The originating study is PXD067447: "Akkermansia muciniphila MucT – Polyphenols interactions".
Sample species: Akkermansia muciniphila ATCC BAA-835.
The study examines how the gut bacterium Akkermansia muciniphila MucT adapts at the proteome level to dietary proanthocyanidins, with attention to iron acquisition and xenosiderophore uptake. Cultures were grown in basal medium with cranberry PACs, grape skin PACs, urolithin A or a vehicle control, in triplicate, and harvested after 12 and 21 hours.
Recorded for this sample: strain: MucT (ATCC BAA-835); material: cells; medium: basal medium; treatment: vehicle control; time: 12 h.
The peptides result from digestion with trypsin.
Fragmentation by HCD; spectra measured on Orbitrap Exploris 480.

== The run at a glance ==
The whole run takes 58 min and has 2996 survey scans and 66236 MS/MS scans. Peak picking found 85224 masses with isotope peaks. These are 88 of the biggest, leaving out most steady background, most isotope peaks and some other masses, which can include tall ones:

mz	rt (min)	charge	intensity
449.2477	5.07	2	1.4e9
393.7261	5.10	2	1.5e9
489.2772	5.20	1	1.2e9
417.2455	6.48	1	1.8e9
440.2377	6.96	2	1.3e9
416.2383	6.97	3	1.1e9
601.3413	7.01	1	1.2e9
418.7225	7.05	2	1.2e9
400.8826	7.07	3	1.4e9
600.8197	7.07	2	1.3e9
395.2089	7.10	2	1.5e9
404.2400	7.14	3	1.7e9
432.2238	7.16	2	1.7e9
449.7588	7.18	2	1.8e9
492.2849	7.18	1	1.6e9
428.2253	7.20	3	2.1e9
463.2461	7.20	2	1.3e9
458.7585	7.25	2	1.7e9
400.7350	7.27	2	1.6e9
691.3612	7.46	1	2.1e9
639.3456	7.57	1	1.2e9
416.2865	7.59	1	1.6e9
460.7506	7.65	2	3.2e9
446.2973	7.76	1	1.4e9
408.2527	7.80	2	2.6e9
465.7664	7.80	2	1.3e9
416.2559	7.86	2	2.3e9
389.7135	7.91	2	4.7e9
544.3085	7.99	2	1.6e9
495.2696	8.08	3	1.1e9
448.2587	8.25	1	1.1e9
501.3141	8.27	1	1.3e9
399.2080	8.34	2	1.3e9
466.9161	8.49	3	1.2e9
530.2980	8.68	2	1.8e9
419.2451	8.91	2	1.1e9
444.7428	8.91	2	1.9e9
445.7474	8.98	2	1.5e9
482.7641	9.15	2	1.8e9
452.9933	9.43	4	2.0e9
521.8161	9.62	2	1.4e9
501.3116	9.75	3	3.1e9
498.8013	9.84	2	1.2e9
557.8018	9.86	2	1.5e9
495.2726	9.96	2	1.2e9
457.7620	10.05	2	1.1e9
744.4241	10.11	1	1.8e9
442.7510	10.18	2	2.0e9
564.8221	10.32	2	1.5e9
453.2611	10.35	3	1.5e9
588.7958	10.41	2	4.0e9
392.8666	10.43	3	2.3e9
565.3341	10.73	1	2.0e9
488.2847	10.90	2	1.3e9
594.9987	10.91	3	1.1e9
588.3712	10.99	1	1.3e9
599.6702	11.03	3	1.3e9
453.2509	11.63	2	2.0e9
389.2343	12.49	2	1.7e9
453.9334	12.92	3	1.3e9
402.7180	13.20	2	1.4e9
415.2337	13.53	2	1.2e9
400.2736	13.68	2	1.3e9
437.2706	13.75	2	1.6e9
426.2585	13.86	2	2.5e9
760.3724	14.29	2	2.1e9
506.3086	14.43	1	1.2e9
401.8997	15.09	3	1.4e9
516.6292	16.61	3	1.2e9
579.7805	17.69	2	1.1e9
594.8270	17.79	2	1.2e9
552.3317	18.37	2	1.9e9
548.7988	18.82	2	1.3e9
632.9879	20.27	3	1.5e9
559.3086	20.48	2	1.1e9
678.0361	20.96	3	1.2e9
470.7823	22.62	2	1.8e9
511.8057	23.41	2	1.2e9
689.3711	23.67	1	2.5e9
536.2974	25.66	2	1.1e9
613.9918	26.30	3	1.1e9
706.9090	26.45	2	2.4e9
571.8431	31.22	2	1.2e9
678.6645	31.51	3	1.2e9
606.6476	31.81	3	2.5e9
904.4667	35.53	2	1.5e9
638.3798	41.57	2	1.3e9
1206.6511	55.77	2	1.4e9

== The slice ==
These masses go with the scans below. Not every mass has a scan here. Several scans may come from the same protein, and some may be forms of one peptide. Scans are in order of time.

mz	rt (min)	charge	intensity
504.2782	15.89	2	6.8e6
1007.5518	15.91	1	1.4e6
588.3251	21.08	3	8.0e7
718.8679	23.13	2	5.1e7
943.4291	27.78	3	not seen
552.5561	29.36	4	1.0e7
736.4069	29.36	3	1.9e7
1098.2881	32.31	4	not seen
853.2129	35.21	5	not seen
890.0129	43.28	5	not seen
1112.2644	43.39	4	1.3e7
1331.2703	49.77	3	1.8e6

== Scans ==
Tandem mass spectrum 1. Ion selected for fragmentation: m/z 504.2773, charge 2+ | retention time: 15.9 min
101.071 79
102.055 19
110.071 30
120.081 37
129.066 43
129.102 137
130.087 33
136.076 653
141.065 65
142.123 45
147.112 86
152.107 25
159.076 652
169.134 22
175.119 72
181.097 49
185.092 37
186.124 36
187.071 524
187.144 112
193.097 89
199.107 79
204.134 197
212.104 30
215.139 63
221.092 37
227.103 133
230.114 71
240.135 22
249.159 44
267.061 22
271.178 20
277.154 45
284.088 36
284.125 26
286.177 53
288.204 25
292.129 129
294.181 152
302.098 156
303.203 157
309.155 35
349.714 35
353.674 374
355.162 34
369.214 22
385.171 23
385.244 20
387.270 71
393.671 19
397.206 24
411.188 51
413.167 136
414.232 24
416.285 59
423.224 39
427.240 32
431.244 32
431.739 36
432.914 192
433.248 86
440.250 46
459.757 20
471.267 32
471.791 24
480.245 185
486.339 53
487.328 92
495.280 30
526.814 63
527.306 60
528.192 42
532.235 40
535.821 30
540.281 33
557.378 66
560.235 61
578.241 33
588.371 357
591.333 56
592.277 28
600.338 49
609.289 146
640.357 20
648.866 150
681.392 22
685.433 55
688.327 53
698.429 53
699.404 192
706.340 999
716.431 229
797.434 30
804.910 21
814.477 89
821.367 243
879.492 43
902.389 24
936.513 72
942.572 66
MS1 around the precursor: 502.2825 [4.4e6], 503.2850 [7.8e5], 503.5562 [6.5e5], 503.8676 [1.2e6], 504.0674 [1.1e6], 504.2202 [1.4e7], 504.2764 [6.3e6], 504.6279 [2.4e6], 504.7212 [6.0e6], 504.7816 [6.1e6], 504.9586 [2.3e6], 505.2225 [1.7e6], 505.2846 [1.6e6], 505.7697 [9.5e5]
Peak assignments: a2 = 101.071; b2 = 129.066; y1-H2O = 129.102; y1-NH3 = 130.087; Y immonium = 136.076; y1 = 147.112; y2-H2O = 186.124; y2 = 204.134; y3-NH3 = 286.177; b3 = 292.129; y3 = 303.203; y7-H2O 2+ = 349.714; int(TAIV) = 385.244; int(QTAI) = 414.232; y4 = 416.285; y8-H2O 2+ = 431.244; y8-NH3 2+ = 431.739; y8 2+ = 440.250; y9-H2O 2+ = 459.757; y5 = 487.328; y6 = 588.371; b6 = 592.277; b7-NH3 = 688.327; y7-NH3 = 699.404; y7 = 716.431; y8 = 879.492; y9 = 936.513
Putative peptide: AGYQTAIVGK
Probability: 0.90
From: Sulfatase (Amuc_1033, B2UQX4)
Likely interfering peptide: DADPEGEFK (2+), giving b2 = 187.071; y2 = 294.181; b3 = 302.098; y3 = 423.224; y4 = 480.245; b5 = 528.192; y5 = 609.289; y6 = 706.340; y7 = 821.367

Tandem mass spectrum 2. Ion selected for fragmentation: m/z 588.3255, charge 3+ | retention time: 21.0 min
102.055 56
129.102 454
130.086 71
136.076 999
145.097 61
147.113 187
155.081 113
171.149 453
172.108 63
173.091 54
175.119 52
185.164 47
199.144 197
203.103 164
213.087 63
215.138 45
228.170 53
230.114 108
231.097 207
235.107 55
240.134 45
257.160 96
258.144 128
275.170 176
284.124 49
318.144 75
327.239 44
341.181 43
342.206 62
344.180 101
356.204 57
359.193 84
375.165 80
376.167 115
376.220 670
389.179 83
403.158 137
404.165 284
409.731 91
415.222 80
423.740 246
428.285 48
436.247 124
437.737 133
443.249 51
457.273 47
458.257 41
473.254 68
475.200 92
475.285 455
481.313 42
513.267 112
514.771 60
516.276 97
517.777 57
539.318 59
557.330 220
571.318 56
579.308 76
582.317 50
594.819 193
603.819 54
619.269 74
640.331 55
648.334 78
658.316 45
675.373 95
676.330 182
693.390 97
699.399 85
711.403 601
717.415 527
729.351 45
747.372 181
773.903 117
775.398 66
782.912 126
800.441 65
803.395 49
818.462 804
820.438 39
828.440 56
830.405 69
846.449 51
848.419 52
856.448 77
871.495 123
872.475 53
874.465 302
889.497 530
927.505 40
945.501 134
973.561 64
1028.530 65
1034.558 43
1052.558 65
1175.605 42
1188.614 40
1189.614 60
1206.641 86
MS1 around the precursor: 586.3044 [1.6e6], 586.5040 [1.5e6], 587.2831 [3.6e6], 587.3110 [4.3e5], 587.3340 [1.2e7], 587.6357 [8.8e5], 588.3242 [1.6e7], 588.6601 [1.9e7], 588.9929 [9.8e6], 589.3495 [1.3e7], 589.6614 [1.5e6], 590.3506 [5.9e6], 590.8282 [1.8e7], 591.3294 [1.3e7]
Peak assignments: E immonium = 102.055; y1-H2O = 129.102; y1-NH3 = 130.086; Y immonium = 136.076; int(AT-CO) = 145.097; y1 = 147.113; int(PG) = 155.081; a2 = 171.149; int(AT) = 173.091; b2 = 199.144; int(TE-CO) = 203.103; int(TE-H2O) = 213.087; int(VK) = 228.170; int(TQ) = 230.114; int(TE) = 231.097; int(YA) = 235.107; y2-H2O = 257.160; y2-NH3 = 258.144; y2 = 275.170; int(EPG) = 284.124; int(PGY) = 318.144; b3 = 327.239; int(TEL) = 344.180; b7 2+ = 356.204; y3-NH3 = 359.193; y3 = 376.220; int(PGYA) = 389.179; y7 2+ = 409.731; b4 = 428.285; y8-H2O 2+ = 436.247; b8 2+ = 437.737; int(TELV) = 443.249; y4-H2O = 457.273; y4-NH3 = 458.257; b9 2+ = 473.254; y4 = 475.285; b10-H2O 2+ = 514.771; y9-H2O 2+ = 517.777; b5-H2O = 539.318; b5 = 557.330; p-H2O 3+ = 582.317; y11-H2O 2+ = 594.819; y11 2+ = 603.819; int(PGYATE) = 619.269; b7-H2O = 693.390; y6-H2O = 699.399; b7 = 711.403; y6 = 717.415; y14-H2O 2+ = 773.903; y14 2+ = 782.912; y7-H2O = 800.441; y7 = 818.462; b8-H2O = 856.448; y8-H2O = 871.495; y8-NH3 = 872.475; b8 = 874.465; y8 = 889.497; b9-H2O = 927.505; b9 = 945.501; b10-H2O = 1028.530; y9-H2O = 1034.558; y9 = 1052.558; b11 = 1175.605; y11-H2O = 1188.614; y11-NH3 = 1189.614; y11 = 1206.641
Putative peptide: VVKTEPGYATELVTQK
Probability: 0.99
From: Sulfatase (Amuc_1033, B2UQX4)

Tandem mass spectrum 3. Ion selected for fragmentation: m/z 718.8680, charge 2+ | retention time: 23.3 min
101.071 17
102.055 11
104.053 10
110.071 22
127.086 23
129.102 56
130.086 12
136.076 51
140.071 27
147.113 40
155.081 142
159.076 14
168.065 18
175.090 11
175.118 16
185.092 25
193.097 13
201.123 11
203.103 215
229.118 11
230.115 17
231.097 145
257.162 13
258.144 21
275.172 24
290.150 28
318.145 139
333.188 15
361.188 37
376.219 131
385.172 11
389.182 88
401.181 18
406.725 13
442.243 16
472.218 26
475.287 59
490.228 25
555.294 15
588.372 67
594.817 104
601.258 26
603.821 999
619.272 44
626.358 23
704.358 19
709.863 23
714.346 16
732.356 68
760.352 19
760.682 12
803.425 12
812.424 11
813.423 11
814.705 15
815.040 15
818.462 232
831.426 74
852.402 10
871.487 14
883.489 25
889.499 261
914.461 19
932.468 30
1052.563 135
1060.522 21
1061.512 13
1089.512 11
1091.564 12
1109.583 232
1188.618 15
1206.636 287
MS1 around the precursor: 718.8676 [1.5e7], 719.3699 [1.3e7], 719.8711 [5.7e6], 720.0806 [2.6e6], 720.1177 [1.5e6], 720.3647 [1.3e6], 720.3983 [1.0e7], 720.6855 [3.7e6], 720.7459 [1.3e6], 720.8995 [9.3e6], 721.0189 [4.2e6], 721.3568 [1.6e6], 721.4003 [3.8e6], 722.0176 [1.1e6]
Compared with scan 2, this peptide measures about 326.23 Da lighter. The peaks in common include that scan's y2, y3, y4, y7, y8, y9, y11 and y11 2+. Shifted by that mass: that scan's b5 to 231.097 (b2 here), b7 to 385.172 (b4 here), b9 to 619.272 (b6 here).
Peak assignments: Q immonium = 101.071; E immonium = 102.055; int(PG-CO) = 127.086; y1-H2O = 129.102; y1-NH3 = 130.086; Y immonium = 136.076; y1 = 147.113; int(PG) = 155.081; int(VT) = 201.123; a2 = 203.103; int(TQ) = 230.115; b2 = 231.097; y2-H2O = 257.162; y2-NH3 = 258.144; y2 = 275.172; int(PGY) = 318.145; y3 = 376.219; b4 = 385.172; int(PGYA) = 389.182; y4 = 475.287; int(PGYAT) = 490.228; y10 2+ = 555.294; y5 = 588.372; y11-H2O 2+ = 594.817; b6-H2O = 601.258; y11 2+ = 603.821; b6 = 619.272; p-H2O 2+ = 709.863; y7 = 818.462; y8-H2O = 871.487; y8 = 889.499; y9 = 1052.563; b10 = 1061.512; y10-H2O = 1091.564; y10 = 1109.583; y11-H2O = 1188.618; y11 = 1206.636
Putative peptide: TEPGYATELVTQK
Probability: 0.99
From: Sulfatase (Amuc_1033, B2UQX4)

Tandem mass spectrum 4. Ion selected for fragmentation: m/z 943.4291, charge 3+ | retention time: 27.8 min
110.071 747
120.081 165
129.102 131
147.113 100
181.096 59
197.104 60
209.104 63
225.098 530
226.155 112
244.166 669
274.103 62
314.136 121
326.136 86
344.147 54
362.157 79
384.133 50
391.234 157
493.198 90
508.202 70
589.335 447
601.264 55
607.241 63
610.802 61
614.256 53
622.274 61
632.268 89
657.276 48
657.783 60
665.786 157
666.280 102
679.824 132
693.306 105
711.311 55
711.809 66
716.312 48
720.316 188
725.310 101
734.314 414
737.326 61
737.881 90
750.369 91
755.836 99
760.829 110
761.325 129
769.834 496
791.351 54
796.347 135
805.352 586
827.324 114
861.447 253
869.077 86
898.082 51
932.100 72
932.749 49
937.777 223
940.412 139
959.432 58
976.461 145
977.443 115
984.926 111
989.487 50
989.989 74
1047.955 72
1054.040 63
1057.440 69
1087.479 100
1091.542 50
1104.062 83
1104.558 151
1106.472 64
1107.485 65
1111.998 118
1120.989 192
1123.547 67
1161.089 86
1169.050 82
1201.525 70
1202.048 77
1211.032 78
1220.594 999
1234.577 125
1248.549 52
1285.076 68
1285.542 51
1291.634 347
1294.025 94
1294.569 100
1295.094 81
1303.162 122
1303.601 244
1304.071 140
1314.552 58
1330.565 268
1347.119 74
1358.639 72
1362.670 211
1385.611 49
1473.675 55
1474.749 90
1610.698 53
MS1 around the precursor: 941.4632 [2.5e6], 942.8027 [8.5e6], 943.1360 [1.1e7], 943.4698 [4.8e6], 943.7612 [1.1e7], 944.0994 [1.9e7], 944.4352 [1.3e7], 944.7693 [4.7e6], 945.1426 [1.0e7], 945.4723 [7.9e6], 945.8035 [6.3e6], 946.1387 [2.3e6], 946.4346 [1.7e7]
Peak assignments: H immonium = 110.071; F immonium = 120.081; y1-H2O = 129.102; y1 = 147.113; a2 = 197.104; b2 = 225.098; y2-H2O = 226.155; y2 = 244.166; b3-H2O = 344.147; b3 = 362.157; y3 = 391.234; b4 = 493.198; y5 = 589.335; b5 = 607.241; y11 2+ = 610.802; int(PFDGSQ) = 632.268; b11 2+ = 657.276; b11 2+ isotope = 657.783; b7 = 827.324; y8 = 861.447; b8 = 940.412; b9 = 1087.479; y10 = 1123.547; y11 = 1220.594; y12 = 1291.634; y13 = 1362.670
Putative peptide: HSHMNGYLFN(-nh3)EH(ox)AAPFDGSQPTFPK
Probability: 0.75
Not ruled out: other - 0.25
From: Sulfatase (Amuc_1033, B2UQX4), if the peptide is right

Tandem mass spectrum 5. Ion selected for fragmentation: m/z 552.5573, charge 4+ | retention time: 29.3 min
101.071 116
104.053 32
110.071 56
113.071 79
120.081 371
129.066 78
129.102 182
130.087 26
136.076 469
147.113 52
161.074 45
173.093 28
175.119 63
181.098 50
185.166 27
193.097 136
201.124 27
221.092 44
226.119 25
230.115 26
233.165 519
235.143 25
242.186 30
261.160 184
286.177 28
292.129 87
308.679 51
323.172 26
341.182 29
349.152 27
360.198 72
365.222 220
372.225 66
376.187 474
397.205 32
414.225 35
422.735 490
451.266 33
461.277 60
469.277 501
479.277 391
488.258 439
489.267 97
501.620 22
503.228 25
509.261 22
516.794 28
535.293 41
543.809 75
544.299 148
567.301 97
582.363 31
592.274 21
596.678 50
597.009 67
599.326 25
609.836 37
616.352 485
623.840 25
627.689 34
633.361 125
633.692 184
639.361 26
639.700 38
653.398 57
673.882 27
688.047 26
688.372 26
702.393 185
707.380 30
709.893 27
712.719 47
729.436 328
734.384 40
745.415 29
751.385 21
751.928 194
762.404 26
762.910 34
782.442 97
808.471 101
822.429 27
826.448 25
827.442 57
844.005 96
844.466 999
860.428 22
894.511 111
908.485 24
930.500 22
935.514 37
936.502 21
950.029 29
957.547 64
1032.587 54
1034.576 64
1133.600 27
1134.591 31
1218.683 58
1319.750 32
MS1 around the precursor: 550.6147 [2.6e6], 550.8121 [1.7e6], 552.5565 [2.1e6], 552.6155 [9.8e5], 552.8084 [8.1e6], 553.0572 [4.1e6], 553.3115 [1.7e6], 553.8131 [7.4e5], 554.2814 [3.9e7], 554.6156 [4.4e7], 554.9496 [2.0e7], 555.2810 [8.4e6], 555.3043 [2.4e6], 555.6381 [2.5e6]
Relative to scan 1, this peptide measures about 1199.66 Da heavier. Shared peaks include that scan's b2, b3, b6 and y1.
Peak assignments: a2 = 101.071; H immonium = 110.071; b2 = 129.066; y1-H2O = 129.102; y1-NH3 = 130.087; Y immonium = 136.076; y1 = 147.113; y2-NH3 = 201.124; int(PGA) = 226.119; y5 2+ = 235.143; int(TAI) = 286.177; b3 = 292.129; int(PPGA) = 323.172; int(GYQ) = 349.152; y4 = 372.225; y5 = 469.277; y14 3+ = 501.620; b5-H2O = 503.228; int(GKWH) = 509.261; y10 2+ = 516.794; y6 = 582.363; b6 = 592.274; y17 3+ = 596.678; y17 3+ isotope = 597.009; y11 2+ = 609.836; y18 3+ = 639.361; y18 3+ isotope = 639.700; y7 = 653.398; y12 2+ = 673.882; y13 2+ = 702.393; y20 3+ = 712.719; y14 2+ = 751.928; y8 = 782.442; y15 2+ = 808.471; y17 2+ = 894.511; y18-NH3 2+ = 950.029; y10 = 1032.587
Putative peptide: AGYQTAIVGKWHLEAIPPGAK
Probability: 0.99
From: Sulfatase (Amuc_1033, B2UQX4)

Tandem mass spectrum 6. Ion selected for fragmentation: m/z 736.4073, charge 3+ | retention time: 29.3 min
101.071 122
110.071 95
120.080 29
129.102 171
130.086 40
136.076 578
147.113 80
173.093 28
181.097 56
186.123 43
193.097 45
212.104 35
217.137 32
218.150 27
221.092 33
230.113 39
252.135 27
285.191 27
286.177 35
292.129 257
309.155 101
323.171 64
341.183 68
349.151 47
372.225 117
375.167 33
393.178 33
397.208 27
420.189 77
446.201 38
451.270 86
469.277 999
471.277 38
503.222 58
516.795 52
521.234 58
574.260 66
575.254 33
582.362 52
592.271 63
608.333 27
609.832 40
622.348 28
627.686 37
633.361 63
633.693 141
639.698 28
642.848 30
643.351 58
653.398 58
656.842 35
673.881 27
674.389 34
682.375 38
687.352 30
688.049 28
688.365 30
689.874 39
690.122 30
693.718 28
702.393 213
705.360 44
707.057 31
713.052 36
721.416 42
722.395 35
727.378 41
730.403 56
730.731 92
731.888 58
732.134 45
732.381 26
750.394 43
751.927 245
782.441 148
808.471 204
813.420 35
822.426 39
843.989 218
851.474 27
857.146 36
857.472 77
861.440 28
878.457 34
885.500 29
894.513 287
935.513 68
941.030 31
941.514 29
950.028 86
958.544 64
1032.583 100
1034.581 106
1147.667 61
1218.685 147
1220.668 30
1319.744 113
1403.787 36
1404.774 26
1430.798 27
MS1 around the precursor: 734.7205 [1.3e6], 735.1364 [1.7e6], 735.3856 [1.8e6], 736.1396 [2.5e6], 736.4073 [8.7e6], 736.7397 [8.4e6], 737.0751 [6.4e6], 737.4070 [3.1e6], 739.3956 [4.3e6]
Same neutral mass as scan 5, at another charge and at about the same time. Recurring here: scan 5's y10, y10 2+, y11 2+, y12 2+, y13 2+, y14 2+, y15 2+ and y17 2+.
Peak assignments: a2 = 101.071; H immonium = 110.071; y1-H2O = 129.102; y1-NH3 = 130.086; Y immonium = 136.076; y1 = 147.113; int(TA) = 173.093; int(GK) = 186.123; int(GY-CO) = 193.097; int(QT-H2O) = 212.104; y2 = 218.150; int(GY) = 221.092; int(QT) = 230.113; int(PPG) = 252.135; int(VGK) = 285.191; int(TAI) = 286.177; b3 = 292.129; int(PPGA) = 323.171; int(GYQ) = 349.151; y4 = 372.225; int(YQT-H2O) = 375.167; int(YQT) = 393.178; b4 = 420.189; y5 = 469.277; b5-H2O = 503.222; y10 2+ = 516.795; b5 = 521.234; b6-H2O = 574.260; y6 = 582.362; b6 = 592.271; y11 2+ = 609.832; y7 = 653.398; b12 2+ = 656.842; y12 2+ = 673.881; y12 2+ isotope = 674.389; b7-H2O = 687.352; y19 3+ = 693.718; y13 2+ = 702.393; b7 = 705.360; p-H2O 3+ = 730.403; p-NH3 3+ = 730.731; y14 2+ = 751.927; y8 = 782.441; y15 2+ = 808.471; b15 2+ = 813.420; y16 2+ = 843.989; b9 = 861.440; y17-H2O 2+ = 885.500; y17 2+ = 894.513; y18-NH3 2+ = 950.028; y18 2+ = 958.544; y10 = 1032.583; y13 = 1403.787
Putative peptide: AGYQTAIVGKWHLEAIPPGAK
Probability: 0.99
From: Sulfatase (Amuc_1033, B2UQX4)

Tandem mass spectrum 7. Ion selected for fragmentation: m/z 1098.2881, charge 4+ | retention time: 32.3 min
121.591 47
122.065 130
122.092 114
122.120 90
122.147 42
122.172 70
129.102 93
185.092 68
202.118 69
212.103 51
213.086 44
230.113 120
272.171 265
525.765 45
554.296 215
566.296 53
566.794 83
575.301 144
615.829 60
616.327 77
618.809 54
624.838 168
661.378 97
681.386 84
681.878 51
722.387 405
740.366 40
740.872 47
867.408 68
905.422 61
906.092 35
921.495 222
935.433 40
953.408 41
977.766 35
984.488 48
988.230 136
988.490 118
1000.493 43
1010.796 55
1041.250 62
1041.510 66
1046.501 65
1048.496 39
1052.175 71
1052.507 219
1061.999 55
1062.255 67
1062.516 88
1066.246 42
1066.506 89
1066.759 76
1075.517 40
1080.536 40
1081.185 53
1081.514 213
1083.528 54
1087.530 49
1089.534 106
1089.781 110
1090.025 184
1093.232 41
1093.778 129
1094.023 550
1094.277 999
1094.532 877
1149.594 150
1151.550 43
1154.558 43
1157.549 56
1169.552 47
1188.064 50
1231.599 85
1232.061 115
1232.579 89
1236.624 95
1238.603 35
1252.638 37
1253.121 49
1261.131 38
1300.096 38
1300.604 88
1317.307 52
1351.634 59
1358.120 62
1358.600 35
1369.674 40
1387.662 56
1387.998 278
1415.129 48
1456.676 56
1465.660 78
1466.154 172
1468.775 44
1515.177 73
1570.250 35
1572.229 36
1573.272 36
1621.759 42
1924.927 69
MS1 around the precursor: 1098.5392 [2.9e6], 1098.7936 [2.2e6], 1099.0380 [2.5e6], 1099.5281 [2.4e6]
Peak assignments: y1-H2O = 129.102; a2 = 202.118; b2-H2O = 212.103; b2-NH3 = 213.086; b2 = 230.113; b9 2+ = 525.765; b10-H2O 2+ = 566.296; b10-NH3 2+ = 566.794; b10 2+ = 575.301; b11-H2O 2+ = 615.829; b11-NH3 2+ = 616.327; y10 2+ = 618.809; b11 2+ = 624.838; y5 = 661.378; b12 2+ = 681.386; b13-NH3 2+ = 722.387; y12 2+ = 740.366; y12 2+ isotope = 740.872; y23 3+ = 905.422; y7 = 921.495; y16 2+ = 935.433; b28 3+ = 1052.175; b28 3+ isotope = 1052.507; b29 3+ = 1081.185; b19-NH3 2+ = 1081.514; b19 2+ = 1090.025; p-H2O 4+ = 1093.778; p-NH3 4+ = 1094.023; p-NH3 4+ isotope = 1094.277; p-NH3 4+ 2nd isotope = 1094.532; b10 = 1149.594; y20 2+ = 1188.064; y21 2+ = 1231.599; y10 = 1236.624; b22-NH3 2+ = 1252.638; b22 2+ = 1261.131; y22 2+ = 1300.096; y22 2+ isotope = 1300.604; y11 = 1351.634; y36 3+ = 1387.662; y24 2+ = 1415.129; y25-H2O 2+ = 1456.676; y25 2+ = 1465.660; y25 2+ isotope = 1466.154; y26 2+ = 1515.177
Putative peptide: QTPDQRPNIVVIVTDDHSYQTLGTCEKDSPMPYPNFRK
Probability: 0.99
From: Sulfatase (Amuc_1033, B2UQX4)

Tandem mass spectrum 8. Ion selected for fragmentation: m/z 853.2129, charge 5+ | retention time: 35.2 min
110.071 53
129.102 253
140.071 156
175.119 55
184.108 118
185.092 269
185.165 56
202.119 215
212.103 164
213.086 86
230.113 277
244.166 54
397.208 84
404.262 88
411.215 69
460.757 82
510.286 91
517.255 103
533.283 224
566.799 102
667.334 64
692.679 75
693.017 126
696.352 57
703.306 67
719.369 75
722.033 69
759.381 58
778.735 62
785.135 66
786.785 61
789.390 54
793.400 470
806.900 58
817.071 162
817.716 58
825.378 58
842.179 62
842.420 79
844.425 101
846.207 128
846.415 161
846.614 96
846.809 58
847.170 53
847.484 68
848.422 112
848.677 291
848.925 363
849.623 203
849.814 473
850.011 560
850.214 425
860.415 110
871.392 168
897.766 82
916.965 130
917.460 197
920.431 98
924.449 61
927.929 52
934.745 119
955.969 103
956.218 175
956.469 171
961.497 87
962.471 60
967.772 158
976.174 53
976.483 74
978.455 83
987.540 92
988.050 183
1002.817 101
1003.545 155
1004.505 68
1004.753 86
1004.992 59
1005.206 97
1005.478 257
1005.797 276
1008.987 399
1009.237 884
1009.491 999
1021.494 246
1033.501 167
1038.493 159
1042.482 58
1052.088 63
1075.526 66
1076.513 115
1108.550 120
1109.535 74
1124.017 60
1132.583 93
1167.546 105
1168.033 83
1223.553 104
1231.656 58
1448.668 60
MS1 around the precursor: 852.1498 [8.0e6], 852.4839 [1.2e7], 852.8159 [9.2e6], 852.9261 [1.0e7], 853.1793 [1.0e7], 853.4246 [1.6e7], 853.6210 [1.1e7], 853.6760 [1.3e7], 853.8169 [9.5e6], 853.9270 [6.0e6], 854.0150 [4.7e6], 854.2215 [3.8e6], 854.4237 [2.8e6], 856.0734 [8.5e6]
Against scan 7, this peptide measures about 128.10 Da lighter. The peaks in common include that scan's b2. Moved by the same mass, divided by the ion's charge: that scan's y5 to 533.283 (y4 here), y7 to 793.400 (y6 here), y11 to 1223.553 (y10 here), y16 2+ to 871.392 (y15 2+ here), y20 2+ to 1124.017 (y19 2+ here).
Peak assignments: H immonium = 110.071; y1 = 175.119; a2 = 202.119; b2-H2O = 212.103; b2-NH3 = 213.086; b2 = 230.113; y6 2+ = 397.208; b9-NH3 2+ = 517.255; y4 = 533.283; b10-NH3 2+ = 566.799; y11-H2O 2+ = 667.334; y5 = 696.352; y6 = 793.400; p-H2O 5+ = 849.623; p-NH3 5+ = 849.814; p-NH3 5+ isotope = 850.011; p-NH3 5+ 2nd isotope = 850.214; y15 2+ = 871.392; b8-NH3 = 920.431; y7 = 924.449; y16 2+ = 927.929; y24 3+ = 934.745; b17-NH3 2+ = 956.469; y25 3+ = 967.772; y17 2+ = 978.455; y26 3+ = 1005.478; y8 = 1021.494; b9-NH3 = 1033.501; y27 3+ = 1038.493; y18 2+ = 1042.482; y19 2+ = 1124.017; b10-NH3 = 1132.583; y20 2+ = 1167.546; y10 = 1223.553; b11-NH3 = 1231.656
Putative peptide: QTPDQRPNIVVIVTDDHSYQTLGTCEKDSPMPYPNFR
Probability: 0.99
From: Sulfatase (Amuc_1033, B2UQX4)

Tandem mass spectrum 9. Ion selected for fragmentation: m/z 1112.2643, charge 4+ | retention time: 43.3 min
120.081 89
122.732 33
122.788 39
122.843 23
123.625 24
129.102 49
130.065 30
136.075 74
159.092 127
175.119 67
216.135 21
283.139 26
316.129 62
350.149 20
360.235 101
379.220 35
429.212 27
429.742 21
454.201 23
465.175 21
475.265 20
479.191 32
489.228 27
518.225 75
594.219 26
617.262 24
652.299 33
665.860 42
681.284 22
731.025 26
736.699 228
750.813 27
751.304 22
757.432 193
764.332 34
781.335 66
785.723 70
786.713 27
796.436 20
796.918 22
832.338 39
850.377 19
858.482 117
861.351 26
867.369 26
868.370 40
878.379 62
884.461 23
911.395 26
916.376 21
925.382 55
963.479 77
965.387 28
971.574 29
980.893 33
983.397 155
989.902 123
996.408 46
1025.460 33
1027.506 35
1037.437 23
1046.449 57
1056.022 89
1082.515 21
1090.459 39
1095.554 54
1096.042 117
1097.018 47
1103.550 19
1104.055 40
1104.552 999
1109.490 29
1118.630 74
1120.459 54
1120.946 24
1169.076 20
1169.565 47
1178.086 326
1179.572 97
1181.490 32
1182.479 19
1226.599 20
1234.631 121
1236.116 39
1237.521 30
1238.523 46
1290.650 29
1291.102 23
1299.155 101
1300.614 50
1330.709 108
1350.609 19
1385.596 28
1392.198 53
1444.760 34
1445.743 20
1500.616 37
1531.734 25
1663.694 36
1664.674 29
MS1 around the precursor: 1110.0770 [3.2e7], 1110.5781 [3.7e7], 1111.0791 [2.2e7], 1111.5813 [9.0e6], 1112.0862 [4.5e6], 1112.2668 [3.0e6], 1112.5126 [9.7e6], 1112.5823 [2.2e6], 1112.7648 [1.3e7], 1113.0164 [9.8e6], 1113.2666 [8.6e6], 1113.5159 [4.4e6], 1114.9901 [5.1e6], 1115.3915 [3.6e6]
Peak assignments: F immonium = 120.081; Y immonium = 136.075; y4 3+ = 159.092; y1 = 175.119; int(SK) = 216.135; int(PGQ) = 283.139; int(WE) = 316.129; int(YW) = 350.149; y3 = 360.235; y7 2+ = 379.220; int(WEI) = 429.212; y8 2+ = 429.742; int(DYW) = 465.175; y4 = 475.265; int(YWE) = 479.191; b5 = 489.228; int(PTGFD) = 518.225; int(DYWE) = 594.219; b6 = 652.299; y12 2+ = 665.860; y20 3+ = 736.699; b14 2+ = 750.813; y7 = 757.432; b7 = 781.335; y21 3+ = 785.723; b15 2+ = 832.338; y8 = 858.482; b8 = 868.370; b16-H2O 2+ = 916.376; b16 2+ = 925.382; y17 2+ = 963.479; b9-H2O = 965.387; y9 = 971.574; b17-H2O 2+ = 980.893; b9 = 983.397; b17 2+ = 989.902; y18 2+ = 1027.506; b18-H2O 2+ = 1037.437; b18 2+ = 1046.449; y19 2+ = 1056.022; y20-H2O 2+ = 1095.554; y20-NH3 2+ = 1096.042; y20 2+ = 1104.552; y10 = 1118.630; y21-H2O 2+ = 1169.076; y21-NH3 2+ = 1169.565; y21 2+ = 1178.086; b11 = 1181.490; y22 2+ = 1234.631; b12 = 1238.523; y23-NH3 2+ = 1290.650; y23 2+ = 1299.155; y12 = 1330.709; b13 = 1385.596; y24 2+ = 1392.198; y13 = 1444.760; b14 = 1500.616; b15 = 1663.694; b29 2+ = 1664.674
Putative peptide: GDTSKYESDPTGFDYWEIFPGQGNYFNPDFITPGKDGKR
Probability: 0.99
From: Sulfatase (Amuc_1033, B2UQX4)

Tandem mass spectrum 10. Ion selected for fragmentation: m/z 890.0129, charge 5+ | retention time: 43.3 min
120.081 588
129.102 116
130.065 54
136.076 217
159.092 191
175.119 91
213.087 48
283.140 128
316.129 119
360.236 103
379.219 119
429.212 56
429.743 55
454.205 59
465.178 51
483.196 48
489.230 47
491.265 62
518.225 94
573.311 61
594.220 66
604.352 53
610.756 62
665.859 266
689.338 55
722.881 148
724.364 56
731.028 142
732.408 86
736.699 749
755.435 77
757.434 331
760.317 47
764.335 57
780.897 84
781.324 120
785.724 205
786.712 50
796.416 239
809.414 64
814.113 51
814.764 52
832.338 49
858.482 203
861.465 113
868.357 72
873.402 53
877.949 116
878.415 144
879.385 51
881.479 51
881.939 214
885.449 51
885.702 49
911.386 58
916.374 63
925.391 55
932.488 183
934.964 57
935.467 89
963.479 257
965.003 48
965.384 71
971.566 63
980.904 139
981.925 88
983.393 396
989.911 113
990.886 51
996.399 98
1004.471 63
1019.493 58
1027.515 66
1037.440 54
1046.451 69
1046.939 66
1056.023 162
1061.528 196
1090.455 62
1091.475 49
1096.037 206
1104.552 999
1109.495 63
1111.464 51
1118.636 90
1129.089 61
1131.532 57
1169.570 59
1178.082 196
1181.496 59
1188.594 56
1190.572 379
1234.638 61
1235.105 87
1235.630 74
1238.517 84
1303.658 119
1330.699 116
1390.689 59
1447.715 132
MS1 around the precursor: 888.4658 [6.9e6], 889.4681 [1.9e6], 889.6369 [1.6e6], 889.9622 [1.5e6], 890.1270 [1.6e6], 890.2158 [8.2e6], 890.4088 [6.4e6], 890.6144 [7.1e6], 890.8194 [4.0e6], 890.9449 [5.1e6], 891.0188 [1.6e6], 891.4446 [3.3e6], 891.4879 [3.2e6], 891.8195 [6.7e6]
The same neutral mass as scan 9, at another charge and at about the same time. Recurring here: that scan's y17 2+, y18 2+, y19 2+, y20 2+, y20 3+, y21 2+, y21 3+ and y22 2+.
Peak assignments: F immonium = 120.081; Y immonium = 136.076; y4 3+ = 159.092; y1 = 175.119; int(DP) = 213.087; int(PGQ) = 283.140; int(WE) = 316.129; y3 = 360.236; y7 2+ = 379.219; int(WEI) = 429.212; y8 2+ = 429.743; int(PGQGN) = 454.205; int(DYW) = 465.178; b9-H2O 2+ = 483.196; b5 = 489.230; int(PTGFD) = 518.225; int(DYWE) = 594.220; b12-H2O 2+ = 610.756; y12 2+ = 665.859; y13 2+ = 722.881; y20 3+ = 736.699; y7 = 757.434; y21 3+ = 785.724; y14 2+ = 796.416; b15 2+ = 832.338; y8 = 858.482; b8 = 868.357; y15 2+ = 877.949; b16-H2O 2+ = 916.374; b16 2+ = 925.391; y16 2+ = 934.964; y16 2+ isotope = 935.467; y17 2+ = 963.479; b9-H2O = 965.384; y9 = 971.566; b17-H2O 2+ = 980.904; b9 = 983.393; b17 2+ = 989.911; y18 2+ = 1027.515; b18-H2O 2+ = 1037.440; b18 2+ = 1046.451; y19 2+ = 1056.023; y20-NH3 2+ = 1096.037; y20 2+ = 1104.552; b19-NH3 2+ = 1111.464; y10 = 1118.636; y21-NH3 2+ = 1169.570; y21 2+ = 1178.082; b11 = 1181.496; y22 2+ = 1234.638; b12 = 1238.517; y12 = 1330.699
Putative peptide: GDTSKYESDPTGFDYWEIFPGQGNYFNPDFITPGKDGKR
Probability: 0.99
From: Sulfatase (Amuc_1033, B2UQX4)

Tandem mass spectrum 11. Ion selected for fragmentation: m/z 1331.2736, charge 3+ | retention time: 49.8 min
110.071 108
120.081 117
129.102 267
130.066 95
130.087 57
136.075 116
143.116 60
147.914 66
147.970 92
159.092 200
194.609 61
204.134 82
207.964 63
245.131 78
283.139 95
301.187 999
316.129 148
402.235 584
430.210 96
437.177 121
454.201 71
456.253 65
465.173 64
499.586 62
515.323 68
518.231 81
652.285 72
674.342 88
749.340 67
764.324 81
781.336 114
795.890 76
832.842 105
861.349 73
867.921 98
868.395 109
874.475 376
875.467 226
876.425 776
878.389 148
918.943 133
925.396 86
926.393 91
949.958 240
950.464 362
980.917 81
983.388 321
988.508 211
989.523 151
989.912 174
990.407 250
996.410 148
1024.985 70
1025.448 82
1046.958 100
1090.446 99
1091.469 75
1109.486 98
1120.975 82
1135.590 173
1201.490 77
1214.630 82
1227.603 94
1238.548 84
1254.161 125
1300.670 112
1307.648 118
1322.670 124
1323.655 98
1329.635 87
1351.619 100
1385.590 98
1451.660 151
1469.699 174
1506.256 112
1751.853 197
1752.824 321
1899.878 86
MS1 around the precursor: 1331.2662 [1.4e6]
Peak assignments: F immonium = 120.081; y1-H2O = 129.102; y1-NH3 = 130.087; Y immonium = 136.075; W immonium = 159.092; y2 = 204.134; int(PGQ) = 283.139; y3 = 301.187; int(WE) = 316.129; y4 = 402.235; int(FPGQ) = 430.210; y5 = 515.323; b6 = 652.285; b7-NH3 = 764.324; b7 = 781.336; y16-NH3 2+ = 867.921; y8 = 874.475; y16 2+ = 876.425; b16 2+ = 925.396; y17 2+ = 949.958; y17 2+ isotope = 950.464; b9 = 983.388; y9 = 988.508; b17 2+ = 989.912; b17 2+ isotope = 990.407; y10 = 1135.590; b13 = 1385.590; y13 = 1469.699; y16 = 1751.853
Putative peptide: GDTSKYESDPTGFDYWEIFPGQGNYFNPDFITPGK with an M+2 precursor
Probability: 0.90
From: Sulfatase (Amuc_1033, B2UQX4)

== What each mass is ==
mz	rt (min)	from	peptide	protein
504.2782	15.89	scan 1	AGYQTAIVGK	Sulfatase (B2UQX4)
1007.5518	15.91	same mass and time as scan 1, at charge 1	AGYQTAIVGK	Sulfatase (B2UQX4)
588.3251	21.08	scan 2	VVKTEPGYATELVTQK	Sulfatase (B2UQX4)
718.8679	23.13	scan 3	TEPGYATELVTQK	Sulfatase (B2UQX4)
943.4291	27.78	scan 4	HSHMNGYLFN(-nh3)EH(ox)AAPFDGSQPTFPK (uncertain)	Sulfatase (B2UQX4), if the peptide is right
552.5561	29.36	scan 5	AGYQTAIVGKWHLEAIPPGAK	Sulfatase (B2UQX4)
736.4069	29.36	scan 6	AGYQTAIVGKWHLEAIPPGAK	Sulfatase (B2UQX4)
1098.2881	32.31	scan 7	QTPDQRPNIVVIVTDDHSYQTLGTCEKDSPMPYPNFRK	Sulfatase (B2UQX4)
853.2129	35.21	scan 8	QTPDQRPNIVVIVTDDHSYQTLGTCEKDSPMPYPNFR	Sulfatase (B2UQX4)
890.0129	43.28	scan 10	GDTSKYESDPTGFDYWEIFPGQGNYFNPDFITPGKDGKR	Sulfatase (B2UQX4)
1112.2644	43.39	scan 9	GDTSKYESDPTGFDYWEIFPGQGNYFNPDFITPGKDGKR	Sulfatase (B2UQX4)
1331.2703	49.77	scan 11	GDTSKYESDPTGFDYWEIFPGQGNYFNPDFITPGK with an M+2 precursor	Sulfatase (B2UQX4)

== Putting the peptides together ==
- Scans 1, 2, 3, 5, 6, 7, 8, 9, 10 and 11: 8 peptides of Sulfatase (Amuc_1033, B2UQX4). These scans cover residues 26-63 and 122-197 of its 581 residues. Scan 4 may belong here too.